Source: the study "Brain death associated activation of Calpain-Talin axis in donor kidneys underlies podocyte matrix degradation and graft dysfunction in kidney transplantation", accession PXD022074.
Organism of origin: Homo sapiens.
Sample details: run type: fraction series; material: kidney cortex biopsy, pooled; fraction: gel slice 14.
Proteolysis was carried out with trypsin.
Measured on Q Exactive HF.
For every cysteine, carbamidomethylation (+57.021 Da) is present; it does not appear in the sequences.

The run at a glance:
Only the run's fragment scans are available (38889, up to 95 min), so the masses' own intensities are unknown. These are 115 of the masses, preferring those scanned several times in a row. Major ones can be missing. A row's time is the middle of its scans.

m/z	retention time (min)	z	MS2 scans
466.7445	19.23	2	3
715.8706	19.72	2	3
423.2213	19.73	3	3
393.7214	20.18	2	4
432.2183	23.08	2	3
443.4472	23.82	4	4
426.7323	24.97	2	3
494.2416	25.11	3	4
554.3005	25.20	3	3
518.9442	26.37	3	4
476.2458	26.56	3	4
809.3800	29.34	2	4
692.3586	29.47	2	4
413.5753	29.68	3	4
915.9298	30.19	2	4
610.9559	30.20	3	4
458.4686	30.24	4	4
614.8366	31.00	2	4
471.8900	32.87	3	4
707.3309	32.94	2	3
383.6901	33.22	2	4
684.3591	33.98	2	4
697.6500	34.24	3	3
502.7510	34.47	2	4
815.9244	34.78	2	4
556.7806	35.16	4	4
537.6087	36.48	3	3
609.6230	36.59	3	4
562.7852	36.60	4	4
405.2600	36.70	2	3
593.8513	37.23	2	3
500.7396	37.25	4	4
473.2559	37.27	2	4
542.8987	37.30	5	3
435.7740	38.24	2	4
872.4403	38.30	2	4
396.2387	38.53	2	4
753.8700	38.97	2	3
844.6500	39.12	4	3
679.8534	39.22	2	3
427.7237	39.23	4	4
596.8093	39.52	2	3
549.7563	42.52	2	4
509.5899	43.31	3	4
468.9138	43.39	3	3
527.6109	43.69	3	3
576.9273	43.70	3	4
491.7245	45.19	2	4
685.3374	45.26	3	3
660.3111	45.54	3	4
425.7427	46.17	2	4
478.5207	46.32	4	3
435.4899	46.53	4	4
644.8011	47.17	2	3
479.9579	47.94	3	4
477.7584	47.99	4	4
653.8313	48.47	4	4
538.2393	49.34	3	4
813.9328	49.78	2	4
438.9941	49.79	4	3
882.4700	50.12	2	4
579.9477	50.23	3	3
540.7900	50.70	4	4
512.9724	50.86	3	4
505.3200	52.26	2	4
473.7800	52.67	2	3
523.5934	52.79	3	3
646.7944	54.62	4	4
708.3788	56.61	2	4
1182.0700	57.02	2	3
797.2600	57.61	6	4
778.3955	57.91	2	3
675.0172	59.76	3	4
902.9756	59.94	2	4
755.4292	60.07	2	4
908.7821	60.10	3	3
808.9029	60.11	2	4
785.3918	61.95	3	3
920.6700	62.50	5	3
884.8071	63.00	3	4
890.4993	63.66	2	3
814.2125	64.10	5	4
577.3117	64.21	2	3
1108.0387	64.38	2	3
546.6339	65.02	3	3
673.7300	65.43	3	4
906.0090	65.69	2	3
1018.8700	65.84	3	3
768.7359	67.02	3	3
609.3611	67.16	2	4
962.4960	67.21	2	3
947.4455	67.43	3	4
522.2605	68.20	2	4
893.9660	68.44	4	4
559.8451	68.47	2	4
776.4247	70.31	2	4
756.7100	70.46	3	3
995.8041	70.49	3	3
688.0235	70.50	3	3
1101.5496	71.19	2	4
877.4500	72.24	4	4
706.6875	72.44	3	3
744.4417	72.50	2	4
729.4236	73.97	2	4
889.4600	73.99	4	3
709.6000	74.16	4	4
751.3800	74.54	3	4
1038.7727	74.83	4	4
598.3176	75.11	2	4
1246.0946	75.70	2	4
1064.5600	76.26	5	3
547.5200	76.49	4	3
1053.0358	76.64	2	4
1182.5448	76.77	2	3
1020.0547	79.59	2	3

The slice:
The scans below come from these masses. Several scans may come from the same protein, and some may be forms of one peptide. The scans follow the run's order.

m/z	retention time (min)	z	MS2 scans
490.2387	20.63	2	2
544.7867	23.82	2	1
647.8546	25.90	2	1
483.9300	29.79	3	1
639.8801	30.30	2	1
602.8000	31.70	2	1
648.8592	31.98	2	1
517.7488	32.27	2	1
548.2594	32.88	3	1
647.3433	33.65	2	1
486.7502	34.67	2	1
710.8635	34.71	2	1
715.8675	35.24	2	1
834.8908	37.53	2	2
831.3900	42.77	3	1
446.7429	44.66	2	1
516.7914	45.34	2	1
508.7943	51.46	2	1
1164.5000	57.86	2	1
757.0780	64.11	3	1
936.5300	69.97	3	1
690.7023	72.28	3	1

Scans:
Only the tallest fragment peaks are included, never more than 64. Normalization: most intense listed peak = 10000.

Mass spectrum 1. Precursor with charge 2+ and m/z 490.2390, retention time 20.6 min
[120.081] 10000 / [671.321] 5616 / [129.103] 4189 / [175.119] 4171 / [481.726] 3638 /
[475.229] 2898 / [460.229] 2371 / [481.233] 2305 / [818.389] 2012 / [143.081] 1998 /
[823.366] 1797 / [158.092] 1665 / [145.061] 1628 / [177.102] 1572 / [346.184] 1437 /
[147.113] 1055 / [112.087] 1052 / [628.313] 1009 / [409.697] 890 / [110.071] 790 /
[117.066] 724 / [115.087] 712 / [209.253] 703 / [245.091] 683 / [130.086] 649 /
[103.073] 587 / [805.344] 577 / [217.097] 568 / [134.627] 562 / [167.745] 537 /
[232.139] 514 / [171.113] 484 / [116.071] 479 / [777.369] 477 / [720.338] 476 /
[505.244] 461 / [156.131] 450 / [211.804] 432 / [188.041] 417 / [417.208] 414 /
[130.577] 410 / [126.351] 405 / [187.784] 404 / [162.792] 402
Candidates, best first:
#1 SGFGRENGR 0.99
Source protein: 4-trimethylaminobutyraldehyde dehydrogenase (ALDH9A1, P49189)
Fragment assignments:
112.09,imm. R-NH3
117.07,a2
120.08,imm. F
145.06,b2
158.09,y1-NH3
175.12,y1
232.14,y2
346.18,y3
409.70,y7-NH3^2
475.23,y4
481.23,prec-H2O^2
481.73,prec-NH3^2
505.24,b5
671.32,y6-NH3
805.34,b8
818.39,y7-NH3

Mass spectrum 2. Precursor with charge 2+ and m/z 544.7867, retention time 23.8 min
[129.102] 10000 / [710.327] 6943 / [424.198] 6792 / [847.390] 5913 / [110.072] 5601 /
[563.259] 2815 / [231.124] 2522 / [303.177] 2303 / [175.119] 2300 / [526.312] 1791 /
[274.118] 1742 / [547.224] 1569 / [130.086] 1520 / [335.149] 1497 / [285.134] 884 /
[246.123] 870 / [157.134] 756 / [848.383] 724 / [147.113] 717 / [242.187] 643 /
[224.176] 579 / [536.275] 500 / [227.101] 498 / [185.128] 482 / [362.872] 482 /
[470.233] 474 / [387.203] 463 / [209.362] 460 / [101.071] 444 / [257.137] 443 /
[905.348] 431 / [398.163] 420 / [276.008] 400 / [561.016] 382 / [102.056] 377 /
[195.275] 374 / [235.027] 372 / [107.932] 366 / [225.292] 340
Candidates, best first:
#1 LKHFMEQR 0.98
Source protein: Acyl-CoA dehydrogenase family member 10 (ACAD10, Q6JQN1)
Fragment assignments:
101.07,imm. Q
102.06,imm. E
110.07,imm. H
175.12,y1
224.18,b2-H2O
242.19,b2
257.14,int. HF-CO
285.13,int. HF
303.18,y2
424.20,y6^2
526.31,b4
536.28,prec-NH3^2
563.26,y4
710.33,y5
847.39,y6

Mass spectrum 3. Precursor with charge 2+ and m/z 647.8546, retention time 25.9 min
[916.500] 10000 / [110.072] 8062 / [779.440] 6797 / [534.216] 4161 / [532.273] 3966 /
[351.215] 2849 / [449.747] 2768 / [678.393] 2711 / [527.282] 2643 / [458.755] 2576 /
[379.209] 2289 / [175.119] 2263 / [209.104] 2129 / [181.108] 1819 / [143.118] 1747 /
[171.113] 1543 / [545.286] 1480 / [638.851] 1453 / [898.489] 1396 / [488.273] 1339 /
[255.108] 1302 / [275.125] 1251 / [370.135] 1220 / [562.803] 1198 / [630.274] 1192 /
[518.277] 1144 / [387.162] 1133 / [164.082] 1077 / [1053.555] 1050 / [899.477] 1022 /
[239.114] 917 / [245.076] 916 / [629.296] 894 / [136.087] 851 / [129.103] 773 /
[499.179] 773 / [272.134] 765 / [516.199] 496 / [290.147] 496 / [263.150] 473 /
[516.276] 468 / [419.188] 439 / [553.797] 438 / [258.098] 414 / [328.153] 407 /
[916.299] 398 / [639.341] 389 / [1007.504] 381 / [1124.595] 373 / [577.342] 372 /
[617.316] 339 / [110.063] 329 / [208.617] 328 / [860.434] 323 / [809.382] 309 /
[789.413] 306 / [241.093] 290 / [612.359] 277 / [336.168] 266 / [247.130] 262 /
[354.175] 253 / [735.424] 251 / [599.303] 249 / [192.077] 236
Candidates, best first:
#1 AVAHHTTAAFIR 0.99
Source protein: 26S proteasome regulatory subunit 6B (PSMC4, P43686)
Fragment assignments:
110.07,imm. H
143.12,a2
171.11,b2
175.12,y1
181.11,int. AH-CO
209.10,int. AH
239.11,int. HT
247.13,int. HH-CO
275.13,int. HH
290.15,int. AAF
351.22,a4
379.21,b4
449.75,y8-H2O^2
458.76,y8^2
518.28,y9-H2O^2
527.28,y9^2
553.80,y10-H2O^2
562.80,y10^2
577.34,y5
599.30,b6-H2O
617.32,b6
638.85,prec-H2O^2
639.34,prec-NH3^2
678.39,y6
779.44,y7
860.43,b9
898.49,y8-H2O
899.48,y8-NH3
916.50,y8
1007.50,b10
1053.56,y9
1124.60,y10

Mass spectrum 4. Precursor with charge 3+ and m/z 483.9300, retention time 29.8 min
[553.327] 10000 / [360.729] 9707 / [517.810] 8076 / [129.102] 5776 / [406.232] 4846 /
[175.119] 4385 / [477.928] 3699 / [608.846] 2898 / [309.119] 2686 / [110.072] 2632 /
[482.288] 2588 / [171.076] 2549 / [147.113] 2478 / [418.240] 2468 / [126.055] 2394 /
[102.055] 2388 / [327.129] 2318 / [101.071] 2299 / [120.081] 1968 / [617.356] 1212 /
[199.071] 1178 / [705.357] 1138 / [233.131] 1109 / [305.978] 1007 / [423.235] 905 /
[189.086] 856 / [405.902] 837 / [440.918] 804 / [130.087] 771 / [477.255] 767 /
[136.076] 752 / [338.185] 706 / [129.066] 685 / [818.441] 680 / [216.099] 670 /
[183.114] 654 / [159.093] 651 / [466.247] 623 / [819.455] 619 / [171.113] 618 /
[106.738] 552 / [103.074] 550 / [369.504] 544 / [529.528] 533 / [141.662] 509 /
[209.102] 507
Candidates, best first:
#1 ESQAAKDLLYRR 0.99
Source protein: Sorting nexin-6 (SNX6, Q9UNH7)
Fragment assignments:
101.07,imm. Q
102.06,a1
136.08,imm. Y
175.12,y1
189.09,a2
199.07,b2-H2O
216.10,int. SQ
327.13,b3-H2O
360.73,y5^2
418.24,y6^2
440.92,y11^3
477.26,y3-NH3
477.93,prec-H2O^3
482.29,y7^2
517.81,y8^2
553.33,y9^2
608.85,y10-NH3^2
617.36,y10^2
818.44,y6-NH3

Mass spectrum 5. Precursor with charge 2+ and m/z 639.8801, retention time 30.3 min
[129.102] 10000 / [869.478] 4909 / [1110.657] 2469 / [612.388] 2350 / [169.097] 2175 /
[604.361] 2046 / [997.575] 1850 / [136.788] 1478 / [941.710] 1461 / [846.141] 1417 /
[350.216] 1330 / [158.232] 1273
Candidates, best first:
#1 APLKQEPLQVR 0.99
Source protein: Proton-coupled zinc antiporter SLC30A9, mitochondrial (SLC30A9, Q6PML9)
Fragment assignments:
169.10,b2
604.36,y10^2
612.39,y5
869.48,y7
997.58,y8
1110.66,y9

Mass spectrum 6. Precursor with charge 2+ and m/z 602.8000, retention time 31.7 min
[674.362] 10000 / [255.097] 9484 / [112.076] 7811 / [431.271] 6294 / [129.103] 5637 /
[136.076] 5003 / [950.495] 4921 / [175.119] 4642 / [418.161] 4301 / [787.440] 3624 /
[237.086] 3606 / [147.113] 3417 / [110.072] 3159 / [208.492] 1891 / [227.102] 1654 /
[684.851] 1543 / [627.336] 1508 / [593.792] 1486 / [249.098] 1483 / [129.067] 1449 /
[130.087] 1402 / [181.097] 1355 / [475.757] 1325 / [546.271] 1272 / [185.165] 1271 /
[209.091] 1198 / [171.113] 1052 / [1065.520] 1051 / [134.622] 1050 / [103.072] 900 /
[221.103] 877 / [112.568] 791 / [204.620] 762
Candidates, best first:
#1 (ac)-PDYLGADQRK 0.99
Source protein: 26S proteasome regulatory subunit 7 (PSMC2, P35998)
Fragment assignments:
112.08,a1
129.07,int. GA
129.10,y1-H2O
130.09,y1-NH3
136.08,imm. Y
147.11,y1
171.11,int. LG
227.10,a2
237.09,b2-H2O
255.10,b2
418.16,b3
431.27,y3
475.76,y8^2
593.79,prec-H2O^2
674.36,y6
787.44,y7
950.50,y8
1065.52,y9

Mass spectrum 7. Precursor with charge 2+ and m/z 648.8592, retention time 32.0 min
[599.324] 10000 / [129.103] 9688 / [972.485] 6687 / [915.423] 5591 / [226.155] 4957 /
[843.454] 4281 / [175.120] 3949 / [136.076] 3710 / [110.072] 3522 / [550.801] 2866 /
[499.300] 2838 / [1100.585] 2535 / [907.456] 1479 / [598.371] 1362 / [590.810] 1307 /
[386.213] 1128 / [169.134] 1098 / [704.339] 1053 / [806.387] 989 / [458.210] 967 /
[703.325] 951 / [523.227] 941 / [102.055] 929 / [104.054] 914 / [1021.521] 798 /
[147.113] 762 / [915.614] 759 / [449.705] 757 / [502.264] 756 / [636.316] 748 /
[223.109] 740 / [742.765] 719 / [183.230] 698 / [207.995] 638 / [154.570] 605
Candidates, best first:
#1 VPKENMVLGPGR 0.99
Source protein: Acyl-CoA dehydrogenase family member 10 (ACAD10, Q6JQN1)
Fragment assignments:
102.06,imm. E
104.05,imm. M
169.13,a2
175.12,y1
226.16,int. PK
386.21,y4
499.30,y5
550.80,y10^2
590.81,y11-NH3^2
598.37,y6
599.32,y11^2
843.45,y8
972.49,y9
1100.59,y10

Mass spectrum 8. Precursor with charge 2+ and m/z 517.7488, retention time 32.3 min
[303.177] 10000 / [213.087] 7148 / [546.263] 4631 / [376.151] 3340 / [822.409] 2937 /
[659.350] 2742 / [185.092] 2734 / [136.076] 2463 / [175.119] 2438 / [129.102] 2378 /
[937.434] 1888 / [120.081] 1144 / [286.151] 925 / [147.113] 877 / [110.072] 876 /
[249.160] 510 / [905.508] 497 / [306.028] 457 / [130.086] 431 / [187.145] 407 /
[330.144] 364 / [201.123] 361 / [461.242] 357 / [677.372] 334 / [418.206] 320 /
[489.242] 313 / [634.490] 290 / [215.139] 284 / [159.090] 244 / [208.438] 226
Candidates, best first:
#1 PDYLGADQR 0.99
Source protein: 26S proteasome regulatory subunit 7 (PSMC2, P35998)
Fragment assignments:
136.08,imm. Y
175.12,y1
185.09,a2
213.09,b2
286.15,y2-NH3
303.18,y2
376.15,b3
418.21,y3
461.24,a4
489.24,b4
546.26,b5
659.35,y6
822.41,y7
937.43,y8

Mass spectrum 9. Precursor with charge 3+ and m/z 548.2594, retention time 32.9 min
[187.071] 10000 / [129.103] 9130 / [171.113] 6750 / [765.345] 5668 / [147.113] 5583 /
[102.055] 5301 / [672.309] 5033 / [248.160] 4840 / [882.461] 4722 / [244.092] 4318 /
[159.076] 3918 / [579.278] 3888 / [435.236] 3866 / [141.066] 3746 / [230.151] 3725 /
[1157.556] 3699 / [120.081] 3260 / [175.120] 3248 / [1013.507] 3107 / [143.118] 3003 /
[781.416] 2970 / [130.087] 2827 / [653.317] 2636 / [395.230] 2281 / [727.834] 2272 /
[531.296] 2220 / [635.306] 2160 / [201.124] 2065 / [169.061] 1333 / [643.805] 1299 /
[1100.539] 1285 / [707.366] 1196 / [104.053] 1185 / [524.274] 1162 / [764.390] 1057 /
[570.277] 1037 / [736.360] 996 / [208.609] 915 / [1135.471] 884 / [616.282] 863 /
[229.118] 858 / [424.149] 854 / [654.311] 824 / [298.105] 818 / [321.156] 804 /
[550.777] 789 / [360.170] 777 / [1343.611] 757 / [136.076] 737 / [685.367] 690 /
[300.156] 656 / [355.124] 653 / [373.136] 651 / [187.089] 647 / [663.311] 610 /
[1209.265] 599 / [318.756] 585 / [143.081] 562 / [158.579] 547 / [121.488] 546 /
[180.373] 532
Candidates, best first:
#1 LGEGEGSMTKEEFTK 0.99
Source protein: Sorting nexin-6 (SNX6, Q9UNH7)
Fragment assignments:
102.06,imm. E
104.05,imm. M
120.08,imm. F
129.10,y1-H2O
130.09,y1-NH3
143.12,a2
147.11,y1
159.08,int. GE-CO
169.06,int. GE-H2O
171.11,b2
187.07,int. GE
230.15,y2-H2O
244.09,int. GEG
248.16,y2
300.16,b3
373.14,int. GEGE
395.23,y3
524.27,y4
550.78,y9^2
570.28,y10-H2O^2
579.28,y10^2
635.31,y5-H2O
643.81,y11^2
653.32,y5
663.31,y12-H2O^2
672.31,y12^2
727.83,y13-H2O^2
764.39,y6-NH3
765.35,y14^2
781.42,y6
882.46,y7
1013.51,y8
1100.54,y9
1157.56,y10
1343.61,y12

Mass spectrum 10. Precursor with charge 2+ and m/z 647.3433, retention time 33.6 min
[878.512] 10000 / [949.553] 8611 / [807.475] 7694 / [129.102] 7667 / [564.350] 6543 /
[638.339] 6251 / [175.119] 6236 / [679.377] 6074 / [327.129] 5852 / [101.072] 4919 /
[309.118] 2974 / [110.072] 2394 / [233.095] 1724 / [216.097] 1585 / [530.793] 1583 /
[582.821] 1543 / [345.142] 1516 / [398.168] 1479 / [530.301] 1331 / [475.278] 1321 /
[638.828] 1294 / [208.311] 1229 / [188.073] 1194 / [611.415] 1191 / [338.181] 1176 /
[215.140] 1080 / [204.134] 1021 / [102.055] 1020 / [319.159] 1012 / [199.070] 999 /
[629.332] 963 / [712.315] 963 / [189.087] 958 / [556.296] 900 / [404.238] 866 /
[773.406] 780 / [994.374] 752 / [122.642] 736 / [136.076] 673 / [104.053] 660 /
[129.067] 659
Against scan 4, this peptide measures about 156.10 Da lighter. Shared peaks include scan 4's y1. Shifted by that mass, divided by the ion's charge: that scan's y7^2 to 404.24 (y6^2 here), y9^2 to 475.28 (y8^2 here).
Candidates, best first:
#1 ESQAAKDLLYR 0.99
Source protein: Sorting nexin-6 (SNX6, Q9UNH7)
Fragment assignments:
101.07,imm. Q
102.06,a1
136.08,imm. Y
175.12,y1
189.09,a2
199.07,b2-H2O
216.10,int. SQ
327.13,b3-H2O
338.18,y2
345.14,b3
398.17,b4-H2O
404.24,y6^2
475.28,y8^2
530.30,y9-H2O^2
530.79,y9-NH3^2
564.35,y4
582.82,y10^2
638.34,prec-H2O^2
638.83,prec-NH3^2
679.38,y5
712.32,b7-H2O
807.48,y6
878.51,y7
949.55,y8

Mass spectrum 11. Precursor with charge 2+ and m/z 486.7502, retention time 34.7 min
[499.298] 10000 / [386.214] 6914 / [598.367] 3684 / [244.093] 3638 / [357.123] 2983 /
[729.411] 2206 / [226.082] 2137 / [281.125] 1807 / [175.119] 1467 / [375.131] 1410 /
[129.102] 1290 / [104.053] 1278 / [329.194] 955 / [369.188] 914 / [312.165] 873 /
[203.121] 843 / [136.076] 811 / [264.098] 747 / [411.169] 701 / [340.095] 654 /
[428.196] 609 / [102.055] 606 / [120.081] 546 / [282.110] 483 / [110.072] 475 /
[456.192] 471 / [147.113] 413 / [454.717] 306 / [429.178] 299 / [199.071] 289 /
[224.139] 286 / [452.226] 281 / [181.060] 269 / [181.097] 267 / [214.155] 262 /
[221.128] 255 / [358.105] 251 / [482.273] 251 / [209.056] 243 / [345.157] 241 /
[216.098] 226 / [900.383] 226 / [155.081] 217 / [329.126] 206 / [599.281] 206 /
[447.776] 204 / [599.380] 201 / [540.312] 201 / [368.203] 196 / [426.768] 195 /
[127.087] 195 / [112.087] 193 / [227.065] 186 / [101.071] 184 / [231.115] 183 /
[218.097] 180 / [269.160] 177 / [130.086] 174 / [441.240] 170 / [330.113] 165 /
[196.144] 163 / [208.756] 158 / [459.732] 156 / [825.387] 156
Compared with scan 7, this peptide measures about 324.22 Da lighter. Recurring here: that scan's y1, y4, y5 and y6.
Candidates, best first:
#1 ENMVLGPGR 0.99
Source protein: Acyl-CoA dehydrogenase family member 10 (ACAD10, Q6JQN1)
Fragment assignments:
102.06,a1
104.05,imm. M
112.09,imm. R-NH3
127.09,int. GP-CO
155.08,int. GP
175.12,y1
203.12,int. MV-CO
216.10,a2
226.08,b2-H2O
227.07,b2-NH3
231.12,int. MV
244.09,b2
312.17,y3-NH3
329.19,y3
345.16,int. NMV
357.12,b3-H2O
358.11,b3-NH3
368.20,y4-H2O
369.19,y4-NH3
375.13,b3
386.21,y4
456.19,b4-H2O
482.27,y5-NH3
499.30,y5
598.37,y6
729.41,y7

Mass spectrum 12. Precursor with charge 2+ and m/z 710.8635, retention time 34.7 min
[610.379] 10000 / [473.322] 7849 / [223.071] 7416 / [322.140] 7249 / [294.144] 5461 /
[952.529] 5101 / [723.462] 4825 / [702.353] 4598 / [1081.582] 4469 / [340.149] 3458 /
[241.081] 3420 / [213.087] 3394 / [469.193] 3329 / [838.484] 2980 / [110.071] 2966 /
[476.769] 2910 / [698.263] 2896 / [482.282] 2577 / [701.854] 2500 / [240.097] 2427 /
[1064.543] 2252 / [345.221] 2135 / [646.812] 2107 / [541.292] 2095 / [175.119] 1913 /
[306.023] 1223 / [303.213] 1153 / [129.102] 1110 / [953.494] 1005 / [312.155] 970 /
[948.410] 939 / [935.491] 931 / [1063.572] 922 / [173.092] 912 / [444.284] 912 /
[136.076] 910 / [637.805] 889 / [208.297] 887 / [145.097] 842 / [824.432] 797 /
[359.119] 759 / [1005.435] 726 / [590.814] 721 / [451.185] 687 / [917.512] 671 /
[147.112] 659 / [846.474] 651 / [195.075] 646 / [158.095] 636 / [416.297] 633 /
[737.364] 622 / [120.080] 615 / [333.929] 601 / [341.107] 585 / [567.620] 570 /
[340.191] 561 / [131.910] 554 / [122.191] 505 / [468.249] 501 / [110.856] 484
Candidates, best first: no peptide assigned

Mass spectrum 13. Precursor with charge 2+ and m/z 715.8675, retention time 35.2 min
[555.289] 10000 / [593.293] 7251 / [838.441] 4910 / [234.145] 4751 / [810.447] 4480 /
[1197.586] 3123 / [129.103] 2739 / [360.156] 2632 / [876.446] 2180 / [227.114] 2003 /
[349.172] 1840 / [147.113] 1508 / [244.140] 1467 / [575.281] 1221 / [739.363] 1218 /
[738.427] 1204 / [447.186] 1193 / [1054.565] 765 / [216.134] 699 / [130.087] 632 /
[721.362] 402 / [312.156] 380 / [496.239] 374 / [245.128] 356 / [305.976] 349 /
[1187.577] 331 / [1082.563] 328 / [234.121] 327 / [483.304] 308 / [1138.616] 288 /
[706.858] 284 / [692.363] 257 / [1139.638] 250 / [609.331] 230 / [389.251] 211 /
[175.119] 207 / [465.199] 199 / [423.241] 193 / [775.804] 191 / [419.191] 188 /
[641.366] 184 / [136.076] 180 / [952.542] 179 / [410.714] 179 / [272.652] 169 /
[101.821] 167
Candidates, best first:
#1 SRPVDPSVPFDSK 0.99
Source protein: NADPH:adrenodoxin oxidoreductase, mitochondrial (FDXR, P22570)
Fragment assignments:
129.10,y1-H2O
130.09,y1-NH3
147.11,y1
216.13,y2-H2O
227.11,b2-NH3
234.15,y2
244.14,b2
245.13,int. PF
312.16,int. PVD
349.17,y3
360.16,int. PFD
410.71,b8-H2O^2
447.19,int. PFDS
496.24,y4
555.29,b5
575.28,y5-H2O
593.29,y5
692.36,y6
706.86,prec-H2O^2
721.36,b7-H2O
810.45,a8
838.44,b8
876.45,y8
1054.57,a10
1082.56,b10
1197.59,b11

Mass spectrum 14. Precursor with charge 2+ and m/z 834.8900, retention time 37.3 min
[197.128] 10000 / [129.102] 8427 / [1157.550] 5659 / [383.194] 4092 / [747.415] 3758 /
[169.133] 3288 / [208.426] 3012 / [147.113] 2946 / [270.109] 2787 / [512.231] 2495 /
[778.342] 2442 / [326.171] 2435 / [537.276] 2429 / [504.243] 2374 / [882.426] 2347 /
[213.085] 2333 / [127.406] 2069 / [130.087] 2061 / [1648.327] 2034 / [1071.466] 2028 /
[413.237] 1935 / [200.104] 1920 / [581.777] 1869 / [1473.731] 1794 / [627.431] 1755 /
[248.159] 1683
Candidates, best first:
#1 (+26)-LGEGEGSMTKEEFTK 0.40
#2 none of these 0.60
Source protein: Sorting nexin-6 (SNX6, Q9UNH7), if the peptide is right
Fragment assignments:
129.10,y1-H2O
130.09,y1-NH3
147.11,y1
169.13,a2
197.13,b2
248.16,y2
326.17,b3
383.19,b4
512.23,b5
1157.55,y10

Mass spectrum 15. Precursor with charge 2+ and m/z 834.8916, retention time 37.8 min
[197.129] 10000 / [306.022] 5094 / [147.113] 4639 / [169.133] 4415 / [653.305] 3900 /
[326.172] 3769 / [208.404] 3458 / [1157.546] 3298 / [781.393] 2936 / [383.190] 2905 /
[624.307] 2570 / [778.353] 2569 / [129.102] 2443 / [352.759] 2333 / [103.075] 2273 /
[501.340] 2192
Candidates, best first:
#1 (+26)-LGEGEGSMTKEEFTK 0.35
#2 none of these 0.65
Source protein: Sorting nexin-6 (SNX6, Q9UNH7), if the peptide is right
Fragment assignments:
129.10,y1-H2O
147.11,y1
169.13,a2
197.13,b2
326.17,b3
383.19,b4
653.31,y5
1157.55,y10

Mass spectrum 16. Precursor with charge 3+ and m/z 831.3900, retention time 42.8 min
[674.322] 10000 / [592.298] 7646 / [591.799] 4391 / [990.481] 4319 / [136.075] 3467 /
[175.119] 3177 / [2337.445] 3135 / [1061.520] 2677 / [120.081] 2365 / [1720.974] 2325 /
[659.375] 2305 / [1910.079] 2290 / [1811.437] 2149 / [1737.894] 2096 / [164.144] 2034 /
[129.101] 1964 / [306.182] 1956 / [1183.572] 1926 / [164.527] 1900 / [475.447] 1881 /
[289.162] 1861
Candidates, best first: not identified

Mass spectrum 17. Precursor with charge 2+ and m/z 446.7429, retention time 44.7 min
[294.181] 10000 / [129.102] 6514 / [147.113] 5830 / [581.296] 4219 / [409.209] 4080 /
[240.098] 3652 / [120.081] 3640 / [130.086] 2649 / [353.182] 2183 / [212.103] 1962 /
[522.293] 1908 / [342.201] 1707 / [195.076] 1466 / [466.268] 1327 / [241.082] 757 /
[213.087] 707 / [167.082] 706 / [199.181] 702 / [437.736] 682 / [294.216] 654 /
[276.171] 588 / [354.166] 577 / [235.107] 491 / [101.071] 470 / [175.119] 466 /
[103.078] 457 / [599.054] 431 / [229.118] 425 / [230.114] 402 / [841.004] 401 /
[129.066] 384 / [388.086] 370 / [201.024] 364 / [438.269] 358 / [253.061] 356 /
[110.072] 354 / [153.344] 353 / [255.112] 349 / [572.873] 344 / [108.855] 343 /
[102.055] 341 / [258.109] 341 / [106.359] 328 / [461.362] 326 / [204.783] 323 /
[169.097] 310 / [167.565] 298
Candidates, best first:
#1 QELIDFK 0.80
#2 QELLDFK 0.20
Source protein: Sorting nexin-6 (SNX6, Q9UNH7) (or a close relative)
Fragment assignments (best match):
101.07,a1
102.06,imm. E
120.08,imm. F
129.10,y1-H2O
130.09,y1-NH3
147.11,y1
229.12,int. ID
230.11,a2
240.10,b2-H2O
241.08,b2-NH3
258.11,b2
276.17,y2-H2O
294.18,y2
342.20,int. LID
353.18,b3-H2O
354.17,b3-NH3
409.21,y3
437.74,prec-H2O^2
466.27,b4-H2O
522.29,y4
581.30,b5-H2O

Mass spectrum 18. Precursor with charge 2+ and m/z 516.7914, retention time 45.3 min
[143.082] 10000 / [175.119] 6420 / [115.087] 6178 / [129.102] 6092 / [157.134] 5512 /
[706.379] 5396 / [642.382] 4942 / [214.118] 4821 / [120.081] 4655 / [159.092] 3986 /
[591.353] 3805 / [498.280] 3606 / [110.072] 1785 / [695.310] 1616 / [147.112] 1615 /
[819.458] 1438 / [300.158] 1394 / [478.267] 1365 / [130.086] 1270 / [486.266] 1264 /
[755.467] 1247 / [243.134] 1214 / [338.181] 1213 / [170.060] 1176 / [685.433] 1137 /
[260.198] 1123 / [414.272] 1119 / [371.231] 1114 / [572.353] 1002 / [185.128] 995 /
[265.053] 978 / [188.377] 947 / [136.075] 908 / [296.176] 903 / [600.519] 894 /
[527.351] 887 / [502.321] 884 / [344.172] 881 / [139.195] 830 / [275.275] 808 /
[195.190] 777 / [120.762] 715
Candidates, best first:
#1 AAALDIAM(ox)IK 0.99
Source protein: Acyl-CoA dehydrogenase family member 10 (ACAD10, Q6JQN1)
Fragment assignments:
115.09,a2
129.10,y1-H2O
130.09,y1-NH3
143.08,b2
147.11,y1
214.12,b3
260.20,y2
296.18,y5^2
414.27,y4-CH4SO
478.27,y4
527.35,y5-CH4SO
591.35,y5
642.38,y6-CH4SO
706.38,y6
755.47,y7-CH4SO
819.46,y7

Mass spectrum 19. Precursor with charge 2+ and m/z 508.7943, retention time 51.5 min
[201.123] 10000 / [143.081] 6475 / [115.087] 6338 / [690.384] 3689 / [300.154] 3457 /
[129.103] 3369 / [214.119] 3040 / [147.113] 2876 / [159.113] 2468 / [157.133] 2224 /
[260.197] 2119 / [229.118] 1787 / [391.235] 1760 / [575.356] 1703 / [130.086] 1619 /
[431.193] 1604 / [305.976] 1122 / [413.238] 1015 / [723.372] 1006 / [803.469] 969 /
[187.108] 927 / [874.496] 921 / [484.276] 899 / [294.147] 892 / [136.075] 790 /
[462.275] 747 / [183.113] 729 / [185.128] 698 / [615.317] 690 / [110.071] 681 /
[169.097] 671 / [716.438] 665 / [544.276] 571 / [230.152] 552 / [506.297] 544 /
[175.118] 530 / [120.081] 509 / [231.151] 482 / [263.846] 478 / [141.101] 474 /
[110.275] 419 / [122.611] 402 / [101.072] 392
Compared with scan 18, the neutral mass is about 15.99 Da lighter. Recurring here: that scan's b2, b3, y1 and y2. Moved by the same mass: that scan's y4 to 462.28, y5 to 575.36, y6 to 690.38, y7 to 803.47.
Candidates, best first:
#1 AAALDIAMIK 0.99
Source protein: Acyl-CoA dehydrogenase family member 10 (ACAD10, Q6JQN1)
Fragment assignments:
115.09,a2
129.10,y1-H2O
130.09,y1-NH3
143.08,b2
147.11,y1
157.13,int. AL-CO
185.13,int. AL
201.12,int. LD-CO
214.12,b3
229.12,int. LD
260.20,y2
300.15,int. ALD
391.24,y3
413.24,int. ALDI
431.19,int. DIAM
462.28,y4
575.36,y5
690.38,y6
803.47,y7

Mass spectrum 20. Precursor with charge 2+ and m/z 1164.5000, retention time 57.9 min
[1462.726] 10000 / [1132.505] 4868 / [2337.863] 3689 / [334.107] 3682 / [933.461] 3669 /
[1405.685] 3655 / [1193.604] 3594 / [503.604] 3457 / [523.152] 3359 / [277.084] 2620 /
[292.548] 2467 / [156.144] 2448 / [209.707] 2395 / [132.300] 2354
Candidates, best first:
#1 (ac)-M(ox)M(ox)EGLDDGPDFLSEEDRGLK 0.90
Source protein: Sorting nexin-6 (SNX6, Q9UNH7)
Fragment assignments:
277.08,int. M(ox)E
334.11,int. M(ox)EG
523.15,b4
933.46,y8
1132.51,prec-CH4SO^2
1193.60,y10
1405.69,y12
1462.73,y13

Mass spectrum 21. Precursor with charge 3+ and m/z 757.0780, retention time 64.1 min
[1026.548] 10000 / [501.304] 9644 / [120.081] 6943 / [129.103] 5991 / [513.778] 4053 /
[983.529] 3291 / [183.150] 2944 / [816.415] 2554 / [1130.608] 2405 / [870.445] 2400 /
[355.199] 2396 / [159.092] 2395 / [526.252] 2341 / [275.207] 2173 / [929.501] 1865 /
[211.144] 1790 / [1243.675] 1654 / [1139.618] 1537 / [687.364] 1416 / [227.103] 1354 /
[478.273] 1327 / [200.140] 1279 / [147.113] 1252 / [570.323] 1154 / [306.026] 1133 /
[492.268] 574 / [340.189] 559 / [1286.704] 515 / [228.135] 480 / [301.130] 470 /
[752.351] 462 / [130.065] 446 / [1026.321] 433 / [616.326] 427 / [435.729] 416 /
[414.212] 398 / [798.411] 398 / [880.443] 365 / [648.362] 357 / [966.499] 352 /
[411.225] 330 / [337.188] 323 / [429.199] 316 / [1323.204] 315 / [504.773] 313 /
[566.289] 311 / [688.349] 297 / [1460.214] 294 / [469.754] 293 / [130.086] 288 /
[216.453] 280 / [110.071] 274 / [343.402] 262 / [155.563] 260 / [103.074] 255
Candidates, best first:
#1 AKAEGLWNLFLPLEADPEKK 0.99
Source protein: Acyl-CoA dehydrogenase family member 10 (ACAD10, Q6JQN1)
Fragment assignments:
120.08,imm. F
129.10,y1-H2O
130.09,y1-NH3
147.11,y1
159.09,imm. W
183.15,int. LP-CO
200.14,b2
211.14,int. LP
227.10,int. PE
228.14,int. NL
275.21,y2
301.13,int. WN
337.19,int. PEK-H2O
340.19,int. PLE
355.20,int. PEK
411.23,int. PLEA
414.21,int. LWN
429.20,int. LEAD
435.73,b8^2
492.27,b9^2
501.30,y4
504.77,y9-H2O^2
513.78,y9^2
526.25,int. PLEAD
570.32,b6
616.33,y5
687.36,y6
798.41,y7-H2O
816.42,y7
870.45,b8
929.50,y8
966.50,b9-NH3
983.53,b9
1026.55,y9
1130.61,b10
1139.62,y10
1243.68,b11
1286.70,y11

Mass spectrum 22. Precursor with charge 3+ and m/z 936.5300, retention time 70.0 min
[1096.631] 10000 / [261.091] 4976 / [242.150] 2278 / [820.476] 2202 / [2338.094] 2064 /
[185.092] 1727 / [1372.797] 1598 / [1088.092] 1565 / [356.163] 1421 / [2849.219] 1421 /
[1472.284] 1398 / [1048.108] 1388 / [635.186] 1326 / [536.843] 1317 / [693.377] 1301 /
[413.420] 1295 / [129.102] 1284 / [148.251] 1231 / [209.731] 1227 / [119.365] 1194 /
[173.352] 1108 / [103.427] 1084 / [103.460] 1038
Candidates, best first:
#1 EMIQLPGARPILDPVDFLGLQDKIK as its M+1 isotope 0.60
#2 none of these 0.40
Source protein: NADPH:adrenodoxin oxidoreductase, mitochondrial (FDXR, P22570), if the peptide is right
Fragment assignments:
129.10,y1-H2O
242.15,int. IQ
261.09,b2
356.16,b3-H2O
1048.11,y19^2
1088.09,y20-NH3^2
1096.63,y20^2
1372.80,y12

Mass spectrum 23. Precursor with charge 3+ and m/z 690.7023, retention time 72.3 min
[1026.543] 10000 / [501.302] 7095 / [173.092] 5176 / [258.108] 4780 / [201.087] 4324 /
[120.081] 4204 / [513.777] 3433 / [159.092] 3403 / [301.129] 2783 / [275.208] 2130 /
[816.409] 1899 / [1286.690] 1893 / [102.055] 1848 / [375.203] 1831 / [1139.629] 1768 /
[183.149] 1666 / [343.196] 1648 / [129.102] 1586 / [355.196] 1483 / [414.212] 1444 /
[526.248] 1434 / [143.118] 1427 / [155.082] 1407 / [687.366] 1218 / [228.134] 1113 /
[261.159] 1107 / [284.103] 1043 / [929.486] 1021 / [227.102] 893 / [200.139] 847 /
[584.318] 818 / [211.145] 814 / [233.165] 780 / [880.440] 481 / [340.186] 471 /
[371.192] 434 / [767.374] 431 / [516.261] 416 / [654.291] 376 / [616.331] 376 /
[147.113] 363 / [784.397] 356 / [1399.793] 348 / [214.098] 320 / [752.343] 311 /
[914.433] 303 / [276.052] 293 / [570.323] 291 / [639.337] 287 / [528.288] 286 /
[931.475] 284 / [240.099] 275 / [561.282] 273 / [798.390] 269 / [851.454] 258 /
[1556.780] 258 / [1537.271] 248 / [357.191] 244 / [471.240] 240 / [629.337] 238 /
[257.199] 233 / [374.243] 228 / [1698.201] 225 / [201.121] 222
Against scan 21, the neutral mass is about 199.13 Da lighter. Recurring here: that scan's y5, y6, y7, y8, y9, y9^2, y10 and y11. Moved by the same mass: that scan's b6 to 371.19 (b4 here), b9 to 784.40 (b7 here), b10 to 931.48 (b8 here).
Candidates, best first:
#1 AEGLWNLFLPLEADPEKK 0.99
Source protein: Acyl-CoA dehydrogenase family member 10 (ACAD10, Q6JQN1)
Fragment assignments:
102.06,imm. E
120.08,imm. F
129.10,y1-H2O
147.11,y1
159.09,imm. W
173.09,a2
183.15,int. LP-CO
200.14,int. NL-CO
201.09,b2
211.15,int. LP
227.10,int. PE
228.13,int. NL
233.17,int. LF-CO
240.10,b3-H2O
257.20,y2-H2O
258.11,b3
261.16,int. LF
275.21,y2
301.13,int. WN
340.19,int. PLE
343.20,a4
355.20,int. PEK
357.19,int. GLW
371.19,b4
374.24,int. LFL
375.20,int. NLF
414.21,int. LWN
501.30,y4
513.78,y9^2
526.25,int. PLEAD
561.28,int. WNLF
570.32,y10^2
616.33,y5
654.29,b6-NH3
687.37,y6
767.37,b7-NH3
784.40,b7
798.39,y7-H2O
816.41,y7
914.43,b8-NH3
929.49,y8
931.48,b8
1026.54,y9
1139.63,y10
1286.69,y11
1399.79,y12

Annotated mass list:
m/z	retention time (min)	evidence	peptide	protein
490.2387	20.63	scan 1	SGFGRENGR	ALDH9A1
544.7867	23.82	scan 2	LKHFMEQR	ACAD10
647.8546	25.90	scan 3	AVAHHTTAAFIR	PSMC4
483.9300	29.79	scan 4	ESQAAKDLLYRR	SNX6
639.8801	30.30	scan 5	APLKQEPLQVR	SLC30A9
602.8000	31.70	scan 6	(ac)-PDYLGADQRK	PSMC2
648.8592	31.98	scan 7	VPKENMVLGPGR	ACAD10
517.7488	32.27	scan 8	PDYLGADQR	PSMC2
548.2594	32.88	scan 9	LGEGEGSMTKEEFTK	SNX6
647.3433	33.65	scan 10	ESQAAKDLLYR	SNX6
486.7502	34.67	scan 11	ENMVLGPGR	ACAD10
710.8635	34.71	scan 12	unassigned	-
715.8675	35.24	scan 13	SRPVDPSVPFDSK	FDXR
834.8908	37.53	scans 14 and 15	(+26)-LGEGEGSMTKEEFTK (only a guess)	SNX6, if the peptide is right
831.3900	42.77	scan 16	unassigned	-
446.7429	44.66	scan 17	QELIDFK (I or L uncertain)	SNX6 (or a close relative)
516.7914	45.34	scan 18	AAALDIAM(ox)IK	ACAD10
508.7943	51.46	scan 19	AAALDIAMIK	ACAD10
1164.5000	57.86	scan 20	(ac)-M(ox)M(ox)EGLDDGPDFLSEEDRGLK	SNX6
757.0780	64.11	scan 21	AKAEGLWNLFLPLEADPEKK	ACAD10
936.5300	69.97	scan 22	EMIQLPGARPILDPVDFLGLQDKIK as its M+1 isotope (uncertain)	FDXR, if the peptide is right
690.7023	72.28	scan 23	AEGLWNLFLPLEADPEKK	ACAD10

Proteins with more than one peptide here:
- Scans 2, 7, 11, 18, 19, 21 and 23: 6 peptides of Acyl-CoA dehydrogenase family member 10 (ACAD10, Q6JQN1). These scans cover residues 670-677, 708-727, 894-905 and 988-997 of its 1059 residues.
- Scans 4, 9, 10, 17 and 20: 5 peptides of Sorting nexin-6 (SNX6, Q9UNH7). These scans cover residues 1-20, 110-124, 302-313 and 360-366 of its 406 residues. 1 of the peptides could also come from a close relative. Scans 14 and 15 may belong here too.
- Scans 6 and 8: 2 peptides of 26S proteasome regulatory subunit 7 (PSMC2, P35998). These scans cover residues 2-11 of its 433 residues.